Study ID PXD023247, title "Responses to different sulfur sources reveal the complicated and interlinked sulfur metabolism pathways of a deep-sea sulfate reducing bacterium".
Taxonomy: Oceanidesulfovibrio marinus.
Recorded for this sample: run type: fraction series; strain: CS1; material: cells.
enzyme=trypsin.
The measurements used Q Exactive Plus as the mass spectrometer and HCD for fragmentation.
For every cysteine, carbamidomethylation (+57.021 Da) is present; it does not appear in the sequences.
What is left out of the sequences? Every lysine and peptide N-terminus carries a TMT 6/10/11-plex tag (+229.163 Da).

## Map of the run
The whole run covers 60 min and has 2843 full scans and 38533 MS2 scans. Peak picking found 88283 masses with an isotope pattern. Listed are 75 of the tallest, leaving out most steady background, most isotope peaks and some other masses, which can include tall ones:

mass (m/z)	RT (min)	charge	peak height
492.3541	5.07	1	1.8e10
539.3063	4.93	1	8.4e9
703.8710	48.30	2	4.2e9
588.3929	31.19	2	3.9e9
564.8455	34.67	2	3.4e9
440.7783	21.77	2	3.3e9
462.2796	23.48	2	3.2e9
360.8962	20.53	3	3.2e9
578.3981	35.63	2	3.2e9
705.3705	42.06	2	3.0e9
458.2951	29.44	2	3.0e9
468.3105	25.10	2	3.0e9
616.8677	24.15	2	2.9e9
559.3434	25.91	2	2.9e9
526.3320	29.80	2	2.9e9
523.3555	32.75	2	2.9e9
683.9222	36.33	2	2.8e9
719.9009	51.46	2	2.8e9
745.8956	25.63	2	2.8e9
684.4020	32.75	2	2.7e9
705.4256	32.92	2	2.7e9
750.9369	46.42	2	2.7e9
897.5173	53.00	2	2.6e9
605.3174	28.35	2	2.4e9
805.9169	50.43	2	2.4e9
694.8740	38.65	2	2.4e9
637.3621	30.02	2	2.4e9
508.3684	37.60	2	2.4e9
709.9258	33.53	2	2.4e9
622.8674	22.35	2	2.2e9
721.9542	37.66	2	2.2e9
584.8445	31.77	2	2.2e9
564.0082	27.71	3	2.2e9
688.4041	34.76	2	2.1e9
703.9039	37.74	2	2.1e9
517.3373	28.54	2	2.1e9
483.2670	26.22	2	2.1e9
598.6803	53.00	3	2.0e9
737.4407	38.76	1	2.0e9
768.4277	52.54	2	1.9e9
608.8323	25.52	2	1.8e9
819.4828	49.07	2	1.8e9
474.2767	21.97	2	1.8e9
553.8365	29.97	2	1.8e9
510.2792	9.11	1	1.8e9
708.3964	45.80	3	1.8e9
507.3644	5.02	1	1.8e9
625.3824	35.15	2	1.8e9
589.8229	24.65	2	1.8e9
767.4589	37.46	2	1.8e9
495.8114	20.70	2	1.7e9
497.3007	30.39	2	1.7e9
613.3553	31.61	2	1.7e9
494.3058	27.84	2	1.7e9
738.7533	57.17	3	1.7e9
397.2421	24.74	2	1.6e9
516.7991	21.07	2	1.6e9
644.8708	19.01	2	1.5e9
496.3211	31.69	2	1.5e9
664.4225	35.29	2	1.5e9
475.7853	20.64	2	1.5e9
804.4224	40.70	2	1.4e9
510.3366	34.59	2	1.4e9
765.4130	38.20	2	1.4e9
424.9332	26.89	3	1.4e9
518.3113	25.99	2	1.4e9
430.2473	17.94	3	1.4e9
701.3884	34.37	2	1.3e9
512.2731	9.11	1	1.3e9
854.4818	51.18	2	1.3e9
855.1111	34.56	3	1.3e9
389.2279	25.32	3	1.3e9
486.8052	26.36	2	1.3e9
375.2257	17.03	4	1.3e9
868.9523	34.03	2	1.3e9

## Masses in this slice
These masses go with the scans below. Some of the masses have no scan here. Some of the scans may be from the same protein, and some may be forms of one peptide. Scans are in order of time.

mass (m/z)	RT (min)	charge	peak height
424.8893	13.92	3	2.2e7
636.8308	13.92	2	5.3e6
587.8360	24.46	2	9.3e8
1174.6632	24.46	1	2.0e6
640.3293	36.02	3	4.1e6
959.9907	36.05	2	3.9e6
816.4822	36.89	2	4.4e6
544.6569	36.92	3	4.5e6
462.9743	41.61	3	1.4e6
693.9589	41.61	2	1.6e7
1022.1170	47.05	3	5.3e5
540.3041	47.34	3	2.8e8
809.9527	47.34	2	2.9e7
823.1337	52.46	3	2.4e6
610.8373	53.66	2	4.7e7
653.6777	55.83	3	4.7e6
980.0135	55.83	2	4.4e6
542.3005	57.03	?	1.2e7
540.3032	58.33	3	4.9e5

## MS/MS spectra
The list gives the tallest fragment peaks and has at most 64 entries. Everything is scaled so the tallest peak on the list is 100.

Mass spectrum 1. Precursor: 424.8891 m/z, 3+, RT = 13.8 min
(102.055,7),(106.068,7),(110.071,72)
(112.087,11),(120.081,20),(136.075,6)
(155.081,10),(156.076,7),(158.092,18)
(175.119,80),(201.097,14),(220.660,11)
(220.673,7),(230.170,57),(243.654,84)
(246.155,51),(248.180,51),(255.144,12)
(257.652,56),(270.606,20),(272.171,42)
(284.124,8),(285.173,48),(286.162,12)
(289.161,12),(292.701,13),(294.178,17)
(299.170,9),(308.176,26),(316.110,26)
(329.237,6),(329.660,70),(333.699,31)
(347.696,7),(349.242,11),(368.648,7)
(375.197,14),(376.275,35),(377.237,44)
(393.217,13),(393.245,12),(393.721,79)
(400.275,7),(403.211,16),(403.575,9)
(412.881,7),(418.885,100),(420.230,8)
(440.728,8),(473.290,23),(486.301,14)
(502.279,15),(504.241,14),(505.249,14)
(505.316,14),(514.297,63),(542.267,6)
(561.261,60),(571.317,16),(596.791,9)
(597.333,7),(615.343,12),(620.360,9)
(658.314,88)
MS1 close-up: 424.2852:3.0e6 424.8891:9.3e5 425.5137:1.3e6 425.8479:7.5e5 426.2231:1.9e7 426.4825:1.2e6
Sequence: FHTPGEEAR - near certain
Protein: Nodulation protein B (E8L03_01855, A0ABX6NCE9)
Assigned peaks:
(102.055,7) <imm. E>,(106.068,7) <?>,(110.071,72) <imm. H>
(112.087,11) <imm. R-NH3>,(120.081,20) <imm. F>,(136.075,6) <?>
(155.081,10) <internal PG>,(156.076,7) <?>,(158.092,18) <y1-NH3>
(175.119,80) <y1>,(201.097,14) <?>,(220.660,11) <?>
(220.673,7) <?>,(230.170,57) <whole tag>,(243.654,84) <?>
(246.155,51) <y2>,(248.180,51) <?>,(255.144,12) <?>
(257.652,56) <b2^2>,(270.606,20) <?>,(272.171,42) <?>
(284.124,8) <internal PGE>,(285.173,48) <?>,(286.162,12) <?>
(289.161,12) <?>,(292.701,13) <?>,(294.178,17) <?>
(299.170,9) <b3-H2O^2>,(308.176,26) <b3^2>,(316.110,26) <internal GEE>
(329.237,6) <?>,(329.660,70) <y6^2>,(333.699,31) <?>
(347.696,7) <b4-H2O^2>,(349.242,11) <a1>,(368.648,7) <?>
(375.197,14) <y3>,(376.275,35) <?>,(377.237,44) <b1>
(393.217,13) <?>,(393.245,12) <?>,(393.721,79) <?>
(400.275,7) <?>,(403.211,16) <?>,(403.575,9) <?>
(412.881,7) <?>,(418.885,100) <precursor-H2O^3>,(420.230,8) <?>
(440.728,8) <b6-H2O^2>,(473.290,23) <?>,(486.301,14) <a2>
(502.279,15) <?>,(504.241,14) <y4>,(505.249,14) <b7-H2O^2>
(505.316,14) <?>,(514.297,63) <b2>,(542.267,6) <?>
(561.261,60) <y5>,(571.317,16) <?>,(596.791,9) <?>
(597.333,7) <b3-H2O>,(615.343,12) <b3>,(620.360,9) <?>
(658.314,88) <y6>

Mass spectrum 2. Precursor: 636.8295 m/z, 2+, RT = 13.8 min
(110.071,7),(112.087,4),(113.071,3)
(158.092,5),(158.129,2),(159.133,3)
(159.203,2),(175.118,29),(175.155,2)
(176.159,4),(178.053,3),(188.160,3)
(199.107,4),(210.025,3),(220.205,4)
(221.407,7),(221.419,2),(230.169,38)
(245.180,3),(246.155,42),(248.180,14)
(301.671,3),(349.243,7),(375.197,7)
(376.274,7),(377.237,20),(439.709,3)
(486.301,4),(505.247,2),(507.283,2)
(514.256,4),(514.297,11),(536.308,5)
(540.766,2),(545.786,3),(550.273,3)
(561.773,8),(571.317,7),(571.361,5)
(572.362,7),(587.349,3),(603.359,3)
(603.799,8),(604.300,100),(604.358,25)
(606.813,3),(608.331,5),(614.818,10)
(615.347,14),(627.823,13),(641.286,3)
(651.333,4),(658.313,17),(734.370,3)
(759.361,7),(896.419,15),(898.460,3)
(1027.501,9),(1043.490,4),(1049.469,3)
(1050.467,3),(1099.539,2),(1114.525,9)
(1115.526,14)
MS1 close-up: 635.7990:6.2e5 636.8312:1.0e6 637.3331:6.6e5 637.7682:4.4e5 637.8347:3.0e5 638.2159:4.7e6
The same neutral mass as scan 1, at another charge and at about the same time. Recurring here: that scan's b1, b2, b3, y1, y2, y3 and y6.
Sequence: FHTPGEEAR - near certain
Protein: Nodulation protein B (E8L03_01855, A0ABX6NCE9)
Assigned peaks:
(110.071,7) <imm. H>,(112.087,4) <imm. R-NH3>,(113.071,3) <?>
(158.092,5) <y1-NH3>,(158.129,2) <?>,(159.133,3) <?>
(159.203,2) <?>,(175.118,29) <y1>,(175.155,2) <?>
(176.159,4) <?>,(178.053,3) <?>,(188.160,3) <?>
(199.107,4) <?>,(210.025,3) <?>,(220.205,4) <?>
(221.407,7) <?>,(221.419,2) <?>,(230.169,38) <whole tag>
(245.180,3) <?>,(246.155,42) <y2>,(248.180,14) <?>
(301.671,3) <?>,(349.243,7) <a1>,(375.197,7) <y3>
(376.274,7) <?>,(377.237,20) <b1>,(439.709,3) <y8-H2O^2>
(486.301,4) <a2>,(505.247,2) <b7-H2O^2>,(507.283,2) <?>
(514.256,4) <b7^2>,(514.297,11) <b2>,(536.308,5) <?>
(540.766,2) <b8-H2O^2>,(545.786,3) <?>,(550.273,3) <?>
(561.773,8) <?>,(571.317,7) <?>,(571.361,5) <?>
(572.362,7) <?>,(587.349,3) <a3>,(603.359,3) <?>
(603.799,8) <?>,(604.300,100) <?>,(604.358,25) <?>
(606.813,3) <?>,(608.331,5) <?>,(614.818,10) <?>
(615.347,14) <b3>,(627.823,13) <precursor-H2O^2>,(641.286,3) <y6-NH3>
(651.333,4) <?>,(658.313,17) <y6>,(734.370,3) <?>
(759.361,7) <y7>,(896.419,15) <y8>,(898.460,3) <b6>
(1027.501,9) <b7>,(1043.490,4) <?>,(1049.469,3) <?>
(1050.467,3) <?>,(1099.539,2) <?>,(1114.525,9) <?>
(1115.526,14) <?>

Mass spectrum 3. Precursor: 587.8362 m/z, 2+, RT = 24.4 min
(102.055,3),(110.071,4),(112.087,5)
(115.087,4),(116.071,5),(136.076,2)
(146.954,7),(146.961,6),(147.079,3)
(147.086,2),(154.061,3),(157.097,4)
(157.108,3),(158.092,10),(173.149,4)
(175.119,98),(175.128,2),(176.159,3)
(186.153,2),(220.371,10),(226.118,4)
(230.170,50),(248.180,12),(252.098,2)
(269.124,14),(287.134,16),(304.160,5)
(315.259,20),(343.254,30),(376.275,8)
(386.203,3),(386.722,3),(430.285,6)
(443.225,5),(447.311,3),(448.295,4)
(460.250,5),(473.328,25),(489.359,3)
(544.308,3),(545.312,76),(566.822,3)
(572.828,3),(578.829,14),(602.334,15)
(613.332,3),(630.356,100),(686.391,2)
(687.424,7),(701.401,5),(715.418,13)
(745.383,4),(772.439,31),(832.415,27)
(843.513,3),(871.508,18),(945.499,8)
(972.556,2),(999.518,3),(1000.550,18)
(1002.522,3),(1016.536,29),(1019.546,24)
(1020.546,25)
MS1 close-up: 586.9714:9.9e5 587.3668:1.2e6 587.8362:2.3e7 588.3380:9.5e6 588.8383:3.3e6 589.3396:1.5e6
Sequence: ISDGIGVER - near certain
Protein: Large ribosomal subunit protein bL19 (rplS, A0A6P1ZKP1)
Assigned peaks:
(102.055,3) <imm. E>,(110.071,4) <?>,(112.087,5) <imm. R-NH3>
(115.087,4) <?>,(116.071,5) <?>,(136.076,2) <?>
(146.954,7) <?>,(146.961,6) <?>,(147.079,3) <?>
(147.086,2) <?>,(154.061,3) <?>,(157.097,4) <internal GV>
(157.108,3) <y1-H2O>,(158.092,10) <y1-NH3>,(173.149,4) <?>
(175.119,98) <y1>,(175.128,2) <?>,(176.159,3) <?>
(186.153,2) <?>,(220.371,10) <?>,(226.118,4) <?>
(230.170,50) <whole tag>,(248.180,12) <?>,(252.098,2) <?>
(269.124,14) <?>,(287.134,16) <y2-NH3>,(304.160,5) <y2>
(315.259,20) <a1>,(343.254,30) <b1>,(376.275,8) <?>
(386.203,3) <y3-NH3>,(386.722,3) <?>,(430.285,6) <b2>
(443.225,5) <y4-NH3>,(447.311,3) <?>,(448.295,4) <?>
(460.250,5) <y4>,(473.328,25) <?>,(489.359,3) <?>
(544.308,3) <?>,(545.312,76) <b3>,(566.822,3) <?>
(572.828,3) <?>,(578.829,14) <precursor-H2O^2>,(602.334,15) <b4>
(613.332,3) <y6-NH3>,(630.356,100) <y6>,(686.391,2) <?>
(687.424,7) <a5>,(701.401,5) <?>,(715.418,13) <b5>
(745.383,4) <y7>,(772.439,31) <b6>,(832.415,27) <y8>
(843.513,3) <a7>,(871.508,18) <b7>,(945.499,8) <?>
(972.556,2) <a8>,(999.518,3) <?>,(1000.550,18) <b8>
(1002.522,3) <?>,(1016.536,29) <?>,(1019.546,24) <?>
(1020.546,25) <?>

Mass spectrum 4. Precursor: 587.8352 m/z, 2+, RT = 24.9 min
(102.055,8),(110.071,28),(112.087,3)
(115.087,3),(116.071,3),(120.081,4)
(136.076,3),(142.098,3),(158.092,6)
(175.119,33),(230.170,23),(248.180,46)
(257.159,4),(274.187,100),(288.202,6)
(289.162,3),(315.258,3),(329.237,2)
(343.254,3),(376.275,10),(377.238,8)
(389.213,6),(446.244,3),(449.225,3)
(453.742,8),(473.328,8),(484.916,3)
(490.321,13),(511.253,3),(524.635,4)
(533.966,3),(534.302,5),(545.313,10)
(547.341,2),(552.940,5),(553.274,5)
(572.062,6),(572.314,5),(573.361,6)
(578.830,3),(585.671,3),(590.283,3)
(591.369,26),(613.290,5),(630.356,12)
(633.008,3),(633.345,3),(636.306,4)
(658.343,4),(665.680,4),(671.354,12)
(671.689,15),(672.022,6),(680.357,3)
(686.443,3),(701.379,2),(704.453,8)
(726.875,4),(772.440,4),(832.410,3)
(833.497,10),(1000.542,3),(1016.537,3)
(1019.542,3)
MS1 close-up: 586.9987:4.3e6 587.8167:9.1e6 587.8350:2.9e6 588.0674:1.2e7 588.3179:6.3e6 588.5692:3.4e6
Same precursor as scan 3. Recurring here: scan 3's b1, b3, b6, b8, y1, y6 and y8.
Sequence: ISDGIGVER - very likely
Protein: Large ribosomal subunit protein bL19 (rplS, A0A6P1ZKP1)
Assigned peaks:
(102.055,8) <imm. E>,(110.071,28) <?>,(112.087,3) <imm. R-NH3>
(115.087,3) <?>,(116.071,3) <?>,(120.081,4) <?>
(136.076,3) <?>,(142.098,3) <?>,(158.092,6) <y1-NH3>
(175.119,33) <y1>,(230.170,23) <whole tag>,(248.180,46) <?>
(257.159,4) <?>,(274.187,100) <?>,(288.202,6) <?>
(289.162,3) <?>,(315.258,3) <a1>,(329.237,2) <?>
(343.254,3) <b1>,(376.275,10) <?>,(377.238,8) <?>
(389.213,6) <?>,(446.244,3) <?>,(449.225,3) <?>
(453.742,8) <?>,(473.328,8) <?>,(484.916,3) <?>
(490.321,13) <?>,(511.253,3) <?>,(524.635,4) <?>
(533.966,3) <?>,(534.302,5) <?>,(545.313,10) <b3>
(547.341,2) <?>,(552.940,5) <?>,(553.274,5) <?>
(572.062,6) <?>,(572.314,5) <?>,(573.361,6) <?>
(578.830,3) <precursor-H2O^2>,(585.671,3) <?>,(590.283,3) <?>
(591.369,26) <?>,(613.290,5) <?>,(630.356,12) <y6>
(633.008,3) <?>,(633.345,3) <?>,(636.306,4) <?>
(658.343,4) <?>,(665.680,4) <?>,(671.354,12) <?>
(671.689,15) <?>,(672.022,6) <?>,(680.357,3) <?>
(686.443,3) <?>,(701.379,2) <?>,(704.453,8) <?>
(726.875,4) <?>,(772.440,4) <b6>,(832.410,3) <y8>
(833.497,10) <?>,(1000.542,3) <b8>,(1016.537,3) <?>
(1019.542,3) <?>

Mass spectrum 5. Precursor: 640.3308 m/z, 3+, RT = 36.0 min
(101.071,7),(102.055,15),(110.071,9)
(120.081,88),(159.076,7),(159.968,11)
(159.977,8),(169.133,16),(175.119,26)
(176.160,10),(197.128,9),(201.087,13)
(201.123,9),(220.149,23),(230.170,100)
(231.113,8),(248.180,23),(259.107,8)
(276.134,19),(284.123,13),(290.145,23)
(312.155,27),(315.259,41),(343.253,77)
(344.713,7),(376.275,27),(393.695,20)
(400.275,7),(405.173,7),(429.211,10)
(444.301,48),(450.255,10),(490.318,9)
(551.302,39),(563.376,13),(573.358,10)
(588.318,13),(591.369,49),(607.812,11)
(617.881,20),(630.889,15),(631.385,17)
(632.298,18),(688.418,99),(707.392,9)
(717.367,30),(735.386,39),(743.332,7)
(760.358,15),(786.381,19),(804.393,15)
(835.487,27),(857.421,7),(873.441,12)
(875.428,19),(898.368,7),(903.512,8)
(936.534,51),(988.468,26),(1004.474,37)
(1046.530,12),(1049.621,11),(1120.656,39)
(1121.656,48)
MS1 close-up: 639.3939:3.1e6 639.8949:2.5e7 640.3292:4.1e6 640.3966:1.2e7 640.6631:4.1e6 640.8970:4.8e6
Sequence: GYTPSPVDIQNLDDR - near certain
Protein: Carbamoyltransferase (hypF, A0ABX6NK27)
Assigned peaks:
(101.071,7) <imm. Q>,(102.055,15) <?>,(110.071,9) <?>
(120.081,88) <?>,(159.076,7) <?>,(159.968,11) <?>
(159.977,8) <?>,(169.133,16) <?>,(175.119,26) <y1>
(176.160,10) <?>,(197.128,9) <?>,(201.087,13) <?>
(201.123,9) <?>,(220.149,23) <?>,(230.170,100) <whole tag>
(231.113,8) <?>,(248.180,23) <?>,(259.107,8) <?>
(276.134,19) <?>,(284.123,13) <?>,(290.145,23) <y2>
(312.155,27) <?>,(315.259,41) <?>,(343.253,77) <?>
(344.713,7) <?>,(376.275,27) <?>,(393.695,20) <?>
(400.275,7) <?>,(405.173,7) <y3>,(429.211,10) <?>
(444.301,48) <?>,(450.255,10) <b2>,(490.318,9) <?>
(551.302,39) <b3>,(563.376,13) <?>,(573.358,10) <?>
(588.318,13) <?>,(591.369,49) <?>,(607.812,11) <?>
(617.881,20) <?>,(630.889,15) <?>,(631.385,17) <?>
(632.298,18) <y5>,(688.418,99) <?>,(707.392,9) <a5>
(717.367,30) <?>,(735.386,39) <b5>,(743.332,7) <y6-NH3>
(760.358,15) <y6>,(786.381,19) <?>,(804.393,15) <?>
(835.487,27) <?>,(857.421,7) <?>,(873.441,12) <y7>
(875.428,19) <?>,(898.368,7) <?>,(903.512,8) <?>
(936.534,51) <?>,(988.468,26) <y8>,(1004.474,37) <?>
(1046.530,12) <b8>,(1049.621,11) <?>,(1120.656,39) <?>
(1121.656,48) <?>

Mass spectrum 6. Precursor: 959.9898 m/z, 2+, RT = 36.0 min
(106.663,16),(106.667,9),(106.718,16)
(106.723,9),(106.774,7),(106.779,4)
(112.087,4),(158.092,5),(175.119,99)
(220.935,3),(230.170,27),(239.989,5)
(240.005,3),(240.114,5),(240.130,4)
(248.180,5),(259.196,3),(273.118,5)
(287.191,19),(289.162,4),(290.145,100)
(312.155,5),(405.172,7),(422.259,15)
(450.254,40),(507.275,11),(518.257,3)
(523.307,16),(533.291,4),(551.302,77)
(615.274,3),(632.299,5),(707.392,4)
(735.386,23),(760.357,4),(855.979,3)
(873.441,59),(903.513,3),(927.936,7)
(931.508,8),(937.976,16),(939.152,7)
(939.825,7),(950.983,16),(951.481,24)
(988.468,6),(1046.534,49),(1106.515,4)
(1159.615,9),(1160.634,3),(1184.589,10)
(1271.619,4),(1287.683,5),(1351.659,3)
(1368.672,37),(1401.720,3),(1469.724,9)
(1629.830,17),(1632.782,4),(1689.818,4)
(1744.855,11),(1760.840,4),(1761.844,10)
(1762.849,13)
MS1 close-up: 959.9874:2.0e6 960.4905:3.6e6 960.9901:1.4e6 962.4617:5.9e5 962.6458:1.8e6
The same neutral mass as scan 5, at another charge and at about the same time. Shared peaks include that scan's b8, y1, y2, y3, y5, y6, y7 and y8.
Sequence: GYTPSPVDIQNLDDR - near certain
Protein: Carbamoyltransferase (hypF, A0ABX6NK27)
Assigned peaks:
(106.663,16) <?>,(106.667,9) <?>,(106.718,16) <?>
(106.723,9) <?>,(106.774,7) <?>,(106.779,4) <?>
(112.087,4) <imm. R-NH3>,(158.092,5) <y1-NH3>,(175.119,99) <y1>
(220.935,3) <?>,(230.170,27) <whole tag>,(239.989,5) <?>
(240.005,3) <?>,(240.114,5) <?>,(240.130,4) <?>
(248.180,5) <?>,(259.196,3) <a1>,(273.118,5) <y2-NH3>
(287.191,19) <b1>,(289.162,4) <?>,(290.145,100) <y2>
(312.155,5) <internal PVD>,(405.172,7) <y3>,(422.259,15) <a2>
(450.254,40) <b2>,(507.275,11) <?>,(518.257,3) <y4>
(523.307,16) <a3>,(533.291,4) <b3-H2O>,(551.302,77) <b3>
(615.274,3) <y5-NH3>,(632.299,5) <y5>,(707.392,4) <a5>
(735.386,23) <b5>,(760.357,4) <y6>,(855.979,3) <?>
(873.441,59) <y7>,(903.513,3) <a7>,(927.936,7) <?>
(931.508,8) <b7>,(937.976,16) <?>,(939.152,7) <?>
(939.825,7) <?>,(950.983,16) <precursor-H2O^2>,(951.481,24) <precursor-NH3^2>
(988.468,6) <y8>,(1046.534,49) <b8>,(1106.515,4) <?>
(1159.615,9) <b9>,(1160.634,3) <?>,(1184.589,10) <y10>
(1271.619,4) <y11>,(1287.683,5) <b10>,(1351.659,3) <?>
(1368.672,37) <y12>,(1401.720,3) <b11>,(1469.724,9) <y13>
(1629.830,17) <b13>,(1632.782,4) <y14>,(1689.818,4) <?>
(1744.855,11) <b14>,(1760.840,4) <?>,(1761.844,10) <?>
(1762.849,13) <?>

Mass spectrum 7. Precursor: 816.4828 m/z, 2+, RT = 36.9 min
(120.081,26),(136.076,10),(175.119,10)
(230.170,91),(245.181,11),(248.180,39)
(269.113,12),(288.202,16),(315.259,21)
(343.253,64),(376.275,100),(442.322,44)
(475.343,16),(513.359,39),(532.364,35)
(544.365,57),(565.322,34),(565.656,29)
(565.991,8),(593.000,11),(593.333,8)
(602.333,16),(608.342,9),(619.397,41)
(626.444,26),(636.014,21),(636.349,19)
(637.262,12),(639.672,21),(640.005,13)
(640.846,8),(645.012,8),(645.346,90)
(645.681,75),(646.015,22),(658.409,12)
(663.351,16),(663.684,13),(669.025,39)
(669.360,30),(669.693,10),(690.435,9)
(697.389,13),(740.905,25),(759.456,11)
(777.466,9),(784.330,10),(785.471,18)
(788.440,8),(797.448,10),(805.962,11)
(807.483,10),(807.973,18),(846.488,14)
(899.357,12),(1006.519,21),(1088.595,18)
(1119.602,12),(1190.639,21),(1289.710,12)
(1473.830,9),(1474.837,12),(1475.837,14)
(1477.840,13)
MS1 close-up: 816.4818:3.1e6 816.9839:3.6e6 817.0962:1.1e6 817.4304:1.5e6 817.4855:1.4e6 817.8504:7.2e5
Sequence: LVALCSTNPAK - near certain
Protein: Dihydropyrimidinase (hydA, A0A6P1ZKE5)
Assigned peaks:
(120.081,26) <?>,(136.076,10) <?>,(175.119,10) <?>
(230.170,91) <whole tag>,(245.181,11) <?>,(248.180,39) <?>
(269.113,12) <?>,(288.202,16) <?>,(315.259,21) <a1>
(343.253,64) <b1>,(376.275,100) <y1>,(442.322,44) <b2>
(475.343,16) <?>,(513.359,39) <b3>,(532.364,35) <?>
(544.365,57) <y3>,(565.322,34) <?>,(565.656,29) <?>
(565.991,8) <?>,(593.000,11) <?>,(593.333,8) <?>
(602.333,16) <?>,(608.342,9) <?>,(619.397,41) <?>
(626.444,26) <b4>,(636.014,21) <?>,(636.349,19) <y10-H2O^2>
(637.262,12) <?>,(639.672,21) <?>,(640.005,13) <?>
(640.846,8) <?>,(645.012,8) <?>,(645.346,90) <?>
(645.681,75) <?>,(646.015,22) <?>,(658.409,12) <y4>
(663.351,16) <?>,(663.684,13) <?>,(669.025,39) <?>
(669.360,30) <?>,(669.693,10) <?>,(690.435,9) <?>
(697.389,13) <?>,(740.905,25) <?>,(759.456,11) <y5>
(777.466,9) <?>,(784.330,10) <?>,(785.471,18) <?>
(788.440,8) <?>,(797.448,10) <?>,(805.962,11) <?>
(807.483,10) <precursor-H2O^2>,(807.973,18) <precursor-NH3^2>,(846.488,14) <y6>
(899.357,12) <?>,(1006.519,21) <y7>,(1088.595,18) <b8>
(1119.602,12) <y8>,(1190.639,21) <y9>,(1289.710,12) <y10>
(1473.830,9) <?>,(1474.837,12) <?>,(1475.837,14) <?>
(1477.840,13) <?>

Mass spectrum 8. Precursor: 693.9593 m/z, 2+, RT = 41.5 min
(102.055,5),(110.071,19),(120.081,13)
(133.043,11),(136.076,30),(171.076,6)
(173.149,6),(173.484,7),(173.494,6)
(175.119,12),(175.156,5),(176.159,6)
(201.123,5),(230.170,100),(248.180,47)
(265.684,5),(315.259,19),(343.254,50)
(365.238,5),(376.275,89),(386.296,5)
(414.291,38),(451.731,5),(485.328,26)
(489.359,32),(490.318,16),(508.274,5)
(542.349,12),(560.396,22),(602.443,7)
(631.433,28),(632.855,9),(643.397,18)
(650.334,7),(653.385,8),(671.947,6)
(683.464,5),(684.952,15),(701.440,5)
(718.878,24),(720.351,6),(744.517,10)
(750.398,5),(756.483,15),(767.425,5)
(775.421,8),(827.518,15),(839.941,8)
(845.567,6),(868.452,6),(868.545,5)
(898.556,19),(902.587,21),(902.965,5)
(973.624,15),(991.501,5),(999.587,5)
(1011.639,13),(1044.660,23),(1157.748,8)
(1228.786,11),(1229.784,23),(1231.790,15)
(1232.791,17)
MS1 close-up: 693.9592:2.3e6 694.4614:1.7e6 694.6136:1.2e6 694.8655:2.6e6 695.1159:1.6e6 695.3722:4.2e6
Sequence: LAAGTIAAIK - near certain
Protein: Carbamoyltransferase (hypF, A0ABX6NK27)
Assigned peaks:
(102.055,5) <?>,(110.071,19) <?>,(120.081,13) <?>
(133.043,11) <?>,(136.076,30) <?>,(171.076,6) <?>
(173.149,6) <?>,(173.484,7) <?>,(173.494,6) <?>
(175.119,12) <?>,(175.156,5) <?>,(176.159,6) <?>
(201.123,5) <?>,(230.170,100) <whole tag>,(248.180,47) <?>
(265.684,5) <?>,(315.259,19) <a1>,(343.254,50) <b1>
(365.238,5) <?>,(376.275,89) <y1>,(386.296,5) <a2>
(414.291,38) <b2>,(451.731,5) <?>,(485.328,26) <b3>
(489.359,32) <y2>,(490.318,16) <?>,(508.274,5) <?>
(542.349,12) <b4>,(560.396,22) <y3>,(602.443,7) <?>
(631.433,28) <y4>,(632.855,9) <?>,(643.397,18) <b5>
(650.334,7) <?>,(653.385,8) <?>,(671.947,6) <?>
(683.464,5) <?>,(684.952,15) <precursor-H2O^2>,(701.440,5) <?>
(718.878,24) <?>,(720.351,6) <?>,(744.517,10) <y5>
(750.398,5) <?>,(756.483,15) <b6>,(767.425,5) <?>
(775.421,8) <?>,(827.518,15) <b7>,(839.941,8) <?>
(845.567,6) <y6>,(868.452,6) <?>,(868.545,5) <?>
(898.556,19) <b8>,(902.587,21) <y7>,(902.965,5) <?>
(973.624,15) <y8>,(991.501,5) <?>,(999.587,5) <?>
(1011.639,13) <b9>,(1044.660,23) <y9>,(1157.748,8) <?>
(1228.786,11) <?>,(1229.784,23) <?>,(1231.790,15) <?>
(1232.791,17) <?>

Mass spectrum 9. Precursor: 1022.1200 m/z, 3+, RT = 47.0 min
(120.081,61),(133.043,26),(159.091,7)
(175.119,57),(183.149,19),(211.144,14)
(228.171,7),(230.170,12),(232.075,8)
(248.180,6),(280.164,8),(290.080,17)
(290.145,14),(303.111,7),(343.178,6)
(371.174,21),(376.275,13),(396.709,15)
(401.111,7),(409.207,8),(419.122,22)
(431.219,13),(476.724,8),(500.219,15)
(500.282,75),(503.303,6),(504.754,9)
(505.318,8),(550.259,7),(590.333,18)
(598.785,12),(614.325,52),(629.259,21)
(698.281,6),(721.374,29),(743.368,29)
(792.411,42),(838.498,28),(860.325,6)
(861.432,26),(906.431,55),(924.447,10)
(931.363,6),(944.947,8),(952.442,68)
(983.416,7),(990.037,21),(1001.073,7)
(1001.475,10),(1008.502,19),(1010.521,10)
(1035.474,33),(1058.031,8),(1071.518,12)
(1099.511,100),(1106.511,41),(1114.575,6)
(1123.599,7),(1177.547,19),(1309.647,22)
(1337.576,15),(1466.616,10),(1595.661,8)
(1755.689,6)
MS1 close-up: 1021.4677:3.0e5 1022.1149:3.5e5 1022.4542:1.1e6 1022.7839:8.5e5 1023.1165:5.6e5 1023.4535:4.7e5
Sequence: ATTSMACFPLCEECAAEYENPLDR - near certain
Protein: Carbamoyltransferase (hypF, A0ABX6NK27)
Assigned peaks:
(120.081,61) <imm. F>,(133.043,26) <imm. C(cam)>,(159.091,7) <?>
(175.119,57) <y1>,(183.149,19) <internal PL-CO>,(211.144,14) <internal PL>
(228.171,7) <?>,(230.170,12) <whole tag>,(232.075,8) <internal AC>
(248.180,6) <?>,(280.164,8) <?>,(290.080,17) <internal CE>
(290.145,14) <y2>,(303.111,7) <internal CAA>,(343.178,6) <?>
(371.174,21) <internal PLC>,(376.275,13) <?>,(396.709,15) <?>
(401.111,7) <internal CEE-H2O>,(409.207,8) <?>,(419.122,22) <internal CEE>
(431.219,13) <?>,(476.724,8) <?>,(500.219,15) <internal PLCE>
(500.282,75) <y4>,(503.303,6) <b3>,(504.754,9) <?>
(505.318,8) <?>,(550.259,7) <?>,(590.333,18) <b4>
(598.785,12) <?>,(614.325,52) <y5>,(629.259,21) <internal PLCEE>
(698.281,6) <?>,(721.374,29) <b5>,(743.368,29) <y6>
(792.411,42) <b6>,(838.498,28) <?>,(860.325,6) <?>
(861.432,26) <?>,(906.431,55) <y7>,(924.447,10) <a7>
(931.363,6) <?>,(944.947,8) <?>,(952.442,68) <b7>
(983.416,7) <y16^2>,(990.037,21) <?>,(1001.073,7) <?>
(1001.475,10) <?>,(1008.502,19) <?>,(1010.521,10) <?>
(1035.474,33) <y8>,(1058.031,8) <?>,(1071.518,12) <a8>
(1099.511,100) <b8>,(1106.511,41) <y9>,(1114.575,6) <?>
(1123.599,7) <?>,(1177.547,19) <y10>,(1309.647,22) <b10>
(1337.576,15) <y11>,(1466.616,10) <y12>,(1595.661,8) <y13>
(1755.689,6) <y14>

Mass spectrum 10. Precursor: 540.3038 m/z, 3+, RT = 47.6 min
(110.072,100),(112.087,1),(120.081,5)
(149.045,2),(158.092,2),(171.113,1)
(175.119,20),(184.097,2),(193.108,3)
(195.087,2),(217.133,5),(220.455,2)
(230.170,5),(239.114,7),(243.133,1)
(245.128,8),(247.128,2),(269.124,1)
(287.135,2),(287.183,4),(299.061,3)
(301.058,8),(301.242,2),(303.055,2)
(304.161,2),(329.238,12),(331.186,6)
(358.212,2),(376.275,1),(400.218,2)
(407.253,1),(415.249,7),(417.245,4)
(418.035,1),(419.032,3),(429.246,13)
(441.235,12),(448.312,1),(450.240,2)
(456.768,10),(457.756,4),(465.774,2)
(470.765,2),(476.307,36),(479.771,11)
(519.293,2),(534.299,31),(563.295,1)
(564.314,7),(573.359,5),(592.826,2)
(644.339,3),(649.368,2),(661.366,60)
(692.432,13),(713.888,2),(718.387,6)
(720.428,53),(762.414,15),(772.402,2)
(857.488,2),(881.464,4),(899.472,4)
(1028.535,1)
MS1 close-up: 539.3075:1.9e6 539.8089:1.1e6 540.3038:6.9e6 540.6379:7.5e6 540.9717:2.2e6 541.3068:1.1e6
Sequence: VFPFHTPFIER - near certain
Protein: Large ribosomal subunit protein bL19 (rplS, A0A6P1ZKP1)
Assigned peaks:
(110.072,100) <imm. H>,(112.087,1) <imm. R-NH3>,(120.081,5) <imm. F>
(149.045,2) <?>,(158.092,2) <y1-NH3>,(171.113,1) <?>
(175.119,20) <y1>,(184.097,2) <?>,(193.108,3) <?>
(195.087,2) <?>,(217.133,5) <internal FP-CO>,(220.455,2) <?>
(230.170,5) <whole tag>,(239.114,7) <internal HT>,(243.133,1) <internal IE>
(245.128,8) <internal FP>,(247.128,2) <?>,(269.124,1) <?>
(287.135,2) <y2-NH3>,(287.183,4) <?>,(299.061,3) <?>
(301.058,8) <?>,(301.242,2) <a1>,(303.055,2) <?>
(304.161,2) <y2>,(329.238,12) <b1>,(331.186,6) <y5^2>
(358.212,2) <internal PFI>,(376.275,1) <?>,(400.218,2) <y3-NH3>
(407.253,1) <?>,(415.249,7) <?>,(417.245,4) <y3>
(418.035,1) <?>,(419.032,3) <?>,(429.246,13) <b5^2>
(441.235,12) <y7-H2O^2>,(448.312,1) <a2>,(450.240,2) <y7^2>
(456.768,10) <?>,(457.756,4) <?>,(465.774,2) <?>
(470.765,2) <b6-H2O^2>,(476.307,36) <b2>,(479.771,11) <b6^2>
(519.293,2) <b7-H2O^2>,(534.299,31) <precursor-H2O^3>,(563.295,1) <y9-H2O^2>
(564.314,7) <y4>,(573.359,5) <b3>,(592.826,2) <b8-H2O^2>
(644.339,3) <y5-NH3>,(649.368,2) <b9-H2O^2>,(661.366,60) <y5>
(692.432,13) <a4>,(713.888,2) <b10-H2O^2>,(718.387,6) <?>
(720.428,53) <b4>,(762.414,15) <y6>,(772.402,2) <?>
(857.488,2) <b5>,(881.464,4) <y7-H2O>,(899.472,4) <y7>
(1028.535,1) <y8-H2O>

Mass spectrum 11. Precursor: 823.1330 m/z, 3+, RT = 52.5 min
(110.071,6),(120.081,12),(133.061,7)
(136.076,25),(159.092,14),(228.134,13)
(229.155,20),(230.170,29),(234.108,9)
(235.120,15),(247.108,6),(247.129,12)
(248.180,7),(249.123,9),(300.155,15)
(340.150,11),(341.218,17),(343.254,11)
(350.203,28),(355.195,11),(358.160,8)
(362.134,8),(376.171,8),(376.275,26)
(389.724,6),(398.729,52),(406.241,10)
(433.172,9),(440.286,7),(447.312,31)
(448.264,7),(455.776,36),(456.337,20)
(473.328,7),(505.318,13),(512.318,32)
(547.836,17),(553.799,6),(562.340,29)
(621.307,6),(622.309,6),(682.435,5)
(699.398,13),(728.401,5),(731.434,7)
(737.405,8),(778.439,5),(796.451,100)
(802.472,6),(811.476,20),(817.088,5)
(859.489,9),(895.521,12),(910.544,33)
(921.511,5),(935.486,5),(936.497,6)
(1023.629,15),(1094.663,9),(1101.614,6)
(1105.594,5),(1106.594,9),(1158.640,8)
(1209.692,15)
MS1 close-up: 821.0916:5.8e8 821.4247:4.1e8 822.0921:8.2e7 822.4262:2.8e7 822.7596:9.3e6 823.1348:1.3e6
Sequence: ILPEEVLADYTVVPHDAK - near certain
Protein: Nickel-dependent lactate racemase (larA, A0A6P1ZLZ9)
Assigned peaks:
(110.071,6) <imm. H>,(120.081,12) <?>,(133.061,7) <?>
(136.076,25) <imm. Y>,(159.092,14) <?>,(228.134,13) <?>
(229.155,20) <?>,(230.170,29) <whole tag>,(234.108,9) <?>
(235.120,15) <internal PH>,(247.108,6) <?>,(247.129,12) <?>
(248.180,7) <?>,(249.123,9) <?>,(300.155,15) <internal LAD>
(340.150,11) <internal EEV-H2O>,(341.218,17) <?>,(343.254,11) <b1>
(350.203,28) <y4^2>,(355.195,11) <?>,(358.160,8) <internal EEV>
(362.134,8) <?>,(376.171,8) <?>,(376.275,26) <y1>
(389.724,6) <y5-H2O^2>,(398.729,52) <y5^2>,(406.241,10) <?>
(433.172,9) <?>,(440.286,7) <?>,(447.312,31) <y2>
(448.264,7) <y6^2>,(455.776,36) <?>,(456.337,20) <b2>
(473.328,7) <?>,(505.318,13) <?>,(512.318,32) <?>
(547.836,17) <?>,(553.799,6) <?>,(562.340,29) <y3>
(621.307,6) <?>,(622.309,6) <?>,(682.435,5) <b4>
(699.398,13) <y4>,(728.401,5) <?>,(731.434,7) <?>
(737.405,8) <?>,(778.439,5) <y5-H2O>,(796.451,100) <y5>
(802.472,6) <?>,(811.476,20) <b5>,(817.088,5) <?>
(859.489,9) <?>,(895.521,12) <y6>,(910.544,33) <b6>
(921.511,5) <?>,(935.486,5) <?>,(936.497,6) <?>
(1023.629,15) <b7>,(1094.663,9) <b8>,(1101.614,6) <?>
(1105.594,5) <?>,(1106.594,9) <?>,(1158.640,8) <?>
(1209.692,15) <b9>

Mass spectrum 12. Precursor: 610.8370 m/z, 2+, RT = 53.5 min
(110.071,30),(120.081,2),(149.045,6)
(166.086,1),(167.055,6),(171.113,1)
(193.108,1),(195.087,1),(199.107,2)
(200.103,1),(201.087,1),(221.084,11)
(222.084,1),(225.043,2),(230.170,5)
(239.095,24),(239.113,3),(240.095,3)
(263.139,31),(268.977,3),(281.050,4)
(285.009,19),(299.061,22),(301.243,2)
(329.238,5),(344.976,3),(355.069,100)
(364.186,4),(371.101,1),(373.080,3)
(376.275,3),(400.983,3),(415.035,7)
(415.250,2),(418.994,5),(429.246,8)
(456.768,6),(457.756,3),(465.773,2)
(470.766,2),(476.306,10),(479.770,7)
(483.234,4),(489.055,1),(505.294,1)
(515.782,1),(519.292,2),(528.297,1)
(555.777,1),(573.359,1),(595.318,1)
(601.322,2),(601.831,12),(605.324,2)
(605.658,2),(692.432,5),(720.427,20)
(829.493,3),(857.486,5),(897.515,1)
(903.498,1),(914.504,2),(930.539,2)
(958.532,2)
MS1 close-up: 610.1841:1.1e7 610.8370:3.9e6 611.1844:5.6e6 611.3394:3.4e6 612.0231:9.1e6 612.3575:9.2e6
Compared with scan 10, this peptide measures about 398.23 Da lighter. Recurring here: that scan's b1, b2, b3, b4, b5, b5^2 and b6^2. Shifted by that mass: that scan's y4 to 166.086 (y1 here), y5 to 263.139 (y2 here), y6 to 364.186 (y3 here).
Sequence: VFPFHTPF - near certain
Protein: Large ribosomal subunit protein bL19 (rplS, A0A6P1ZKP1)
Assigned peaks:
(110.071,30) <imm. H>,(120.081,2) <imm. F>,(149.045,6) <?>
(166.086,1) <y1>,(167.055,6) <?>,(171.113,1) <?>
(193.108,1) <?>,(195.087,1) <?>,(199.107,2) <?>
(200.103,1) <?>,(201.087,1) <?>,(221.084,11) <?>
(222.084,1) <?>,(225.043,2) <?>,(230.170,5) <whole tag>
(239.095,24) <?>,(239.113,3) <?>,(240.095,3) <?>
(263.139,31) <y2>,(268.977,3) <?>,(281.050,4) <?>
(285.009,19) <?>,(299.061,22) <?>,(301.243,2) <a1>
(329.238,5) <b1>,(344.976,3) <?>,(355.069,100) <?>
(364.186,4) <y3>,(371.101,1) <?>,(373.080,3) <?>
(376.275,3) <?>,(400.983,3) <?>,(415.035,7) <?>
(415.250,2) <?>,(418.994,5) <?>,(429.246,8) <b5^2>
(456.768,6) <?>,(457.756,3) <?>,(465.773,2) <?>
(470.766,2) <b6-H2O^2>,(476.306,10) <b2>,(479.770,7) <b6^2>
(483.234,4) <y4-H2O>,(489.055,1) <?>,(505.294,1) <?>
(515.782,1) <?>,(519.292,2) <b7-H2O^2>,(528.297,1) <b7^2>
(555.777,1) <?>,(573.359,1) <b3>,(595.318,1) <?>
(601.322,2) <?>,(601.831,12) <precursor-H2O^2>,(605.324,2) <?>
(605.658,2) <?>,(692.432,5) <a4>,(720.427,20) <b4>
(829.493,3) <a5>,(857.486,5) <b5>,(897.515,1) <?>
(903.498,1) <?>,(914.504,2) <?>,(930.539,2) <a6>
(958.532,2) <b6>

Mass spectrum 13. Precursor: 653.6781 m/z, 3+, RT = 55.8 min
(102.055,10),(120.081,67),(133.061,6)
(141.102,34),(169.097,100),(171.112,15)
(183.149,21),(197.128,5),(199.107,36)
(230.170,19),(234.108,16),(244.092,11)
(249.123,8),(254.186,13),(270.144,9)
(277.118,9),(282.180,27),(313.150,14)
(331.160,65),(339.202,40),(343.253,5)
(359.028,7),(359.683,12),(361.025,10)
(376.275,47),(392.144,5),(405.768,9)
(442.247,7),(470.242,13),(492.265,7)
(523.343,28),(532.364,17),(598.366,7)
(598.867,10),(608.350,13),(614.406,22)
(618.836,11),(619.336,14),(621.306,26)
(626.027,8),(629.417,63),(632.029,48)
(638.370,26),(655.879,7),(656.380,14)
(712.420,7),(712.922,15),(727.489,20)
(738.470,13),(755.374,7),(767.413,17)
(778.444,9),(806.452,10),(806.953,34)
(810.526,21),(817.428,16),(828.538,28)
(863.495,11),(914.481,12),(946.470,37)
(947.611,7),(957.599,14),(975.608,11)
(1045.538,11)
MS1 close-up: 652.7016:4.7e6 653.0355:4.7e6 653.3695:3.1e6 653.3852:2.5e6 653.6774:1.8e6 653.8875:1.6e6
Sequence: FDEPVEVFEDFK - near certain
Protein: Nickel-dependent lactate racemase (larA, A0A6P1ZLZ9)
Assigned peaks:
(102.055,10) <imm. E>,(120.081,67) <imm. F>,(133.061,6) <?>
(141.102,34) <?>,(169.097,100) <?>,(171.112,15) <?>
(183.149,21) <?>,(197.128,5) <?>,(199.107,36) <?>
(230.170,19) <whole tag>,(234.108,16) <?>,(244.092,11) <?>
(249.123,8) <?>,(254.186,13) <?>,(270.144,9) <?>
(277.118,9) <?>,(282.180,27) <?>,(313.150,14) <?>
(331.160,65) <?>,(339.202,40) <?>,(343.253,5) <?>
(359.028,7) <?>,(359.683,12) <?>,(361.025,10) <?>
(376.275,47) <y1>,(392.144,5) <internal FED>,(405.768,9) <?>
(442.247,7) <?>,(470.242,13) <?>,(492.265,7) <b2>
(523.343,28) <y2>,(532.364,17) <?>,(598.366,7) <?>
(598.867,10) <?>,(608.350,13) <?>,(614.406,22) <?>
(618.836,11) <?>,(619.336,14) <?>,(621.306,26) <b3>
(626.027,8) <?>,(629.417,63) <?>,(632.029,48) <?>
(638.370,26) <y3>,(655.879,7) <?>,(656.380,14) <?>
(712.420,7) <?>,(712.922,15) <?>,(727.489,20) <?>
(738.470,13) <?>,(755.374,7) <?>,(767.413,17) <y4>
(778.444,9) <?>,(806.452,10) <?>,(806.953,34) <?>
(810.526,21) <?>,(817.428,16) <b5>,(828.538,28) <?>
(863.495,11) <?>,(914.481,12) <y5>,(946.470,37) <b6>
(947.611,7) <?>,(957.599,14) <?>,(975.608,11) <?>
(1045.538,11) <b7>

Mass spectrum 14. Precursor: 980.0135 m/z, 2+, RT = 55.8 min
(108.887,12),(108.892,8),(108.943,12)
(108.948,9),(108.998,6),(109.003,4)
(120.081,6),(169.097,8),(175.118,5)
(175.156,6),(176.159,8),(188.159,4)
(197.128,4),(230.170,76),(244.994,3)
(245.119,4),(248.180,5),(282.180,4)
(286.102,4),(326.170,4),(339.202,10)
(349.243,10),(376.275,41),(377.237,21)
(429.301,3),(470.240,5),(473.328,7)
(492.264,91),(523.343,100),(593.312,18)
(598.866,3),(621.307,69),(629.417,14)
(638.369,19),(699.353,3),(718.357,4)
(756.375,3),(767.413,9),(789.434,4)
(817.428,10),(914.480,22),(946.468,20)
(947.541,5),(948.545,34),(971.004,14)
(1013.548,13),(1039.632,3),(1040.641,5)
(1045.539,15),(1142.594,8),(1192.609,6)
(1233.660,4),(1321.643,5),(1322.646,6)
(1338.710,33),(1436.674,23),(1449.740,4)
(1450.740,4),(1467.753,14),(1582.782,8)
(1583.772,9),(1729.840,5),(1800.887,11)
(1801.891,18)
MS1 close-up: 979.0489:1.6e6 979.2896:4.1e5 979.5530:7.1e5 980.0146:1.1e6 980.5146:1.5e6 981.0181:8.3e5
The same neutral mass as scan 13, at another charge and at about the same time. Recurring here: that scan's b5, b6, b7, y1, y2, y3, y4 and y5.
Sequence: FDEPVEVFEDFK - near certain
Protein: Nickel-dependent lactate racemase (larA, A0A6P1ZLZ9)
Assigned peaks:
(108.887,12) <?>,(108.892,8) <?>,(108.943,12) <?>
(108.948,9) <?>,(108.998,6) <?>,(109.003,4) <?>
(120.081,6) <imm. F>,(169.097,8) <?>,(175.118,5) <?>
(175.156,6) <?>,(176.159,8) <?>,(188.159,4) <?>
(197.128,4) <internal PV>,(230.170,76) <whole tag>,(244.994,3) <?>
(245.119,4) <?>,(248.180,5) <?>,(282.180,4) <?>
(286.102,4) <?>,(326.170,4) <internal EPV>,(339.202,10) <?>
(349.243,10) <a1>,(376.275,41) <y1>,(377.237,21) <b1>
(429.301,3) <?>,(470.240,5) <?>,(473.328,7) <?>
(492.264,91) <b2>,(523.343,100) <y2>,(593.312,18) <a3>
(598.866,3) <?>,(621.307,69) <b3>,(629.417,14) <?>
(638.369,19) <y3>,(699.353,3) <?>,(718.357,4) <b4>
(756.375,3) <?>,(767.413,9) <y4>,(789.434,4) <a5>
(817.428,10) <b5>,(914.480,22) <y5>,(946.468,20) <b6>
(947.541,5) <?>,(948.545,34) <?>,(971.004,14) <precursor-H2O^2>
(1013.548,13) <y6>,(1039.632,3) <?>,(1040.641,5) <?>
(1045.539,15) <b7>,(1142.594,8) <y7>,(1192.609,6) <b8>
(1233.660,4) <?>,(1321.643,5) <b9>,(1322.646,6) <b9 iso1>
(1338.710,33) <y9>,(1436.674,23) <b10>,(1449.740,4) <y10-H2O>
(1450.740,4) <y10-H2O iso1>,(1467.753,14) <y10>,(1582.782,8) <y11>
(1583.772,9) <y11 iso1>,(1729.840,5) <?>,(1800.887,11) <?>
(1801.891,18) <?>

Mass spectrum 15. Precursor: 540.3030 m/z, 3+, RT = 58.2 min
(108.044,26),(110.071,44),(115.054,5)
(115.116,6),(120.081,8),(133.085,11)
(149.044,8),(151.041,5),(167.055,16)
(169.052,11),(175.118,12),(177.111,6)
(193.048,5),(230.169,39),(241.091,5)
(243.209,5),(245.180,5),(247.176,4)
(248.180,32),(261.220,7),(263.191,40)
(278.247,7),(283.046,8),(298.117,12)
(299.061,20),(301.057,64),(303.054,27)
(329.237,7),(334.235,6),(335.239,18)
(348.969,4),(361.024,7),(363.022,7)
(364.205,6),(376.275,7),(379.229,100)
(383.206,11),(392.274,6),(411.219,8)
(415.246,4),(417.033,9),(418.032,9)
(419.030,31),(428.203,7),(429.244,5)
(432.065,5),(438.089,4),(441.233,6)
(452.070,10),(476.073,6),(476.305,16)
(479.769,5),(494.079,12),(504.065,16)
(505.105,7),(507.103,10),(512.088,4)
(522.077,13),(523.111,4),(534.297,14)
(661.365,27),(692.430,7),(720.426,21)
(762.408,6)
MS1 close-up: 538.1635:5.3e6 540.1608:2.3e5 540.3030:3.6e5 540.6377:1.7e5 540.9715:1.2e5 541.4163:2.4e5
The same precursor as scan 10, but 11 min later. The peaks in common include that scan's b1, b2, b4, b5^2, b6^2, y1, y5 and y6.
Sequence: VFPFHTPFIER - near certain
Protein: Large ribosomal subunit protein bL19 (rplS, A0A6P1ZKP1)
Assigned peaks:
(108.044,26) <?>,(110.071,44) <imm. H>,(115.054,5) <?>
(115.116,6) <?>,(120.081,8) <imm. F>,(133.085,11) <?>
(149.044,8) <?>,(151.041,5) <?>,(167.055,16) <?>
(169.052,11) <?>,(175.118,12) <y1>,(177.111,6) <?>
(193.048,5) <?>,(230.169,39) <whole tag>,(241.091,5) <?>
(243.209,5) <?>,(245.180,5) <?>,(247.176,4) <?>
(248.180,32) <?>,(261.220,7) <?>,(263.191,40) <?>
(278.247,7) <?>,(283.046,8) <?>,(298.117,12) <?>
(299.061,20) <?>,(301.057,64) <?>,(303.054,27) <?>
(329.237,7) <b1>,(334.235,6) <?>,(335.239,18) <?>
(348.969,4) <?>,(361.024,7) <?>,(363.022,7) <?>
(364.205,6) <?>,(376.275,7) <?>,(379.229,100) <?>
(383.206,11) <?>,(392.274,6) <?>,(411.219,8) <?>
(415.246,4) <?>,(417.033,9) <?>,(418.032,9) <?>
(419.030,31) <?>,(428.203,7) <?>,(429.244,5) <b5^2>
(432.065,5) <?>,(438.089,4) <?>,(441.233,6) <y7-H2O^2>
(452.070,10) <?>,(476.073,6) <?>,(476.305,16) <b2>
(479.769,5) <b6^2>,(494.079,12) <?>,(504.065,16) <?>
(505.105,7) <?>,(507.103,10) <?>,(512.088,4) <?>
(522.077,13) <?>,(523.111,4) <?>,(534.297,14) <precursor-H2O^3>
(661.365,27) <y5>,(692.430,7) <a4>,(720.426,21) <b4>
(762.408,6) <y6>

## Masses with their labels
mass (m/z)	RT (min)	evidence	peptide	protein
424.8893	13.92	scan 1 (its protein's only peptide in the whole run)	FHTPGEEAR	Nodulation protein B (A0ABX6NCE9) (rests on one peptide)
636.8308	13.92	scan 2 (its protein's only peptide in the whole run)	FHTPGEEAR	Nodulation protein B (A0ABX6NCE9) (rests on one peptide)
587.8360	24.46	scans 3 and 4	ISDGIGVER	rplS
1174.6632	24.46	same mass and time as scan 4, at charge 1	ISDGIGVER	rplS
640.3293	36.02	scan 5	GYTPSPVDIQNLDDR	hypF
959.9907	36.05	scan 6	GYTPSPVDIQNLDDR	hypF
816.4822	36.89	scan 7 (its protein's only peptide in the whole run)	LVALCSTNPAK	hydA (rests on one peptide)
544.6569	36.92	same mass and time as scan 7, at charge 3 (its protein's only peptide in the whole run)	LVALCSTNPAK	hydA (rests on one peptide)
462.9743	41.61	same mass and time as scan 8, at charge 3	LAAGTIAAIK	hypF
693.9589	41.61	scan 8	LAAGTIAAIK	hypF
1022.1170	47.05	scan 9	ATTSMACFPLCEECAAEYENPLDR	hypF
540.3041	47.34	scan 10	VFPFHTPFIER	rplS
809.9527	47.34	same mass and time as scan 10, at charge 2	VFPFHTPFIER	rplS
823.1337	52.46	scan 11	ILPEEVLADYTVVPHDAK	larA
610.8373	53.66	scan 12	VFPFHTPF	rplS
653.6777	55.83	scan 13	FDEPVEVFEDFK	larA
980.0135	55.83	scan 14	FDEPVEVFEDFK	larA
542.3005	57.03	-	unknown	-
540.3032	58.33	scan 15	VFPFHTPFIER	rplS

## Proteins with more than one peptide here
- Scans 3, 4, 10, 12 and 15: 3 peptides of Large ribosomal subunit protein bL19 (rplS, A0A6P1ZKP1). These scans cover residues 63-82 of its 119 residues.
- Scans 5, 6, 8 and 9: 3 peptides of Carbamoyltransferase (hypF, A0ABX6NK27). These scans cover residues 159-182, 222-231 and 423-437 of its 801 residues.
- Scans 11, 13 and 14: 2 peptides of Nickel-dependent lactate racemase (larA, A0A6P1ZLZ9). These scans cover residues 118-135 and 332-343 of its 425 residues.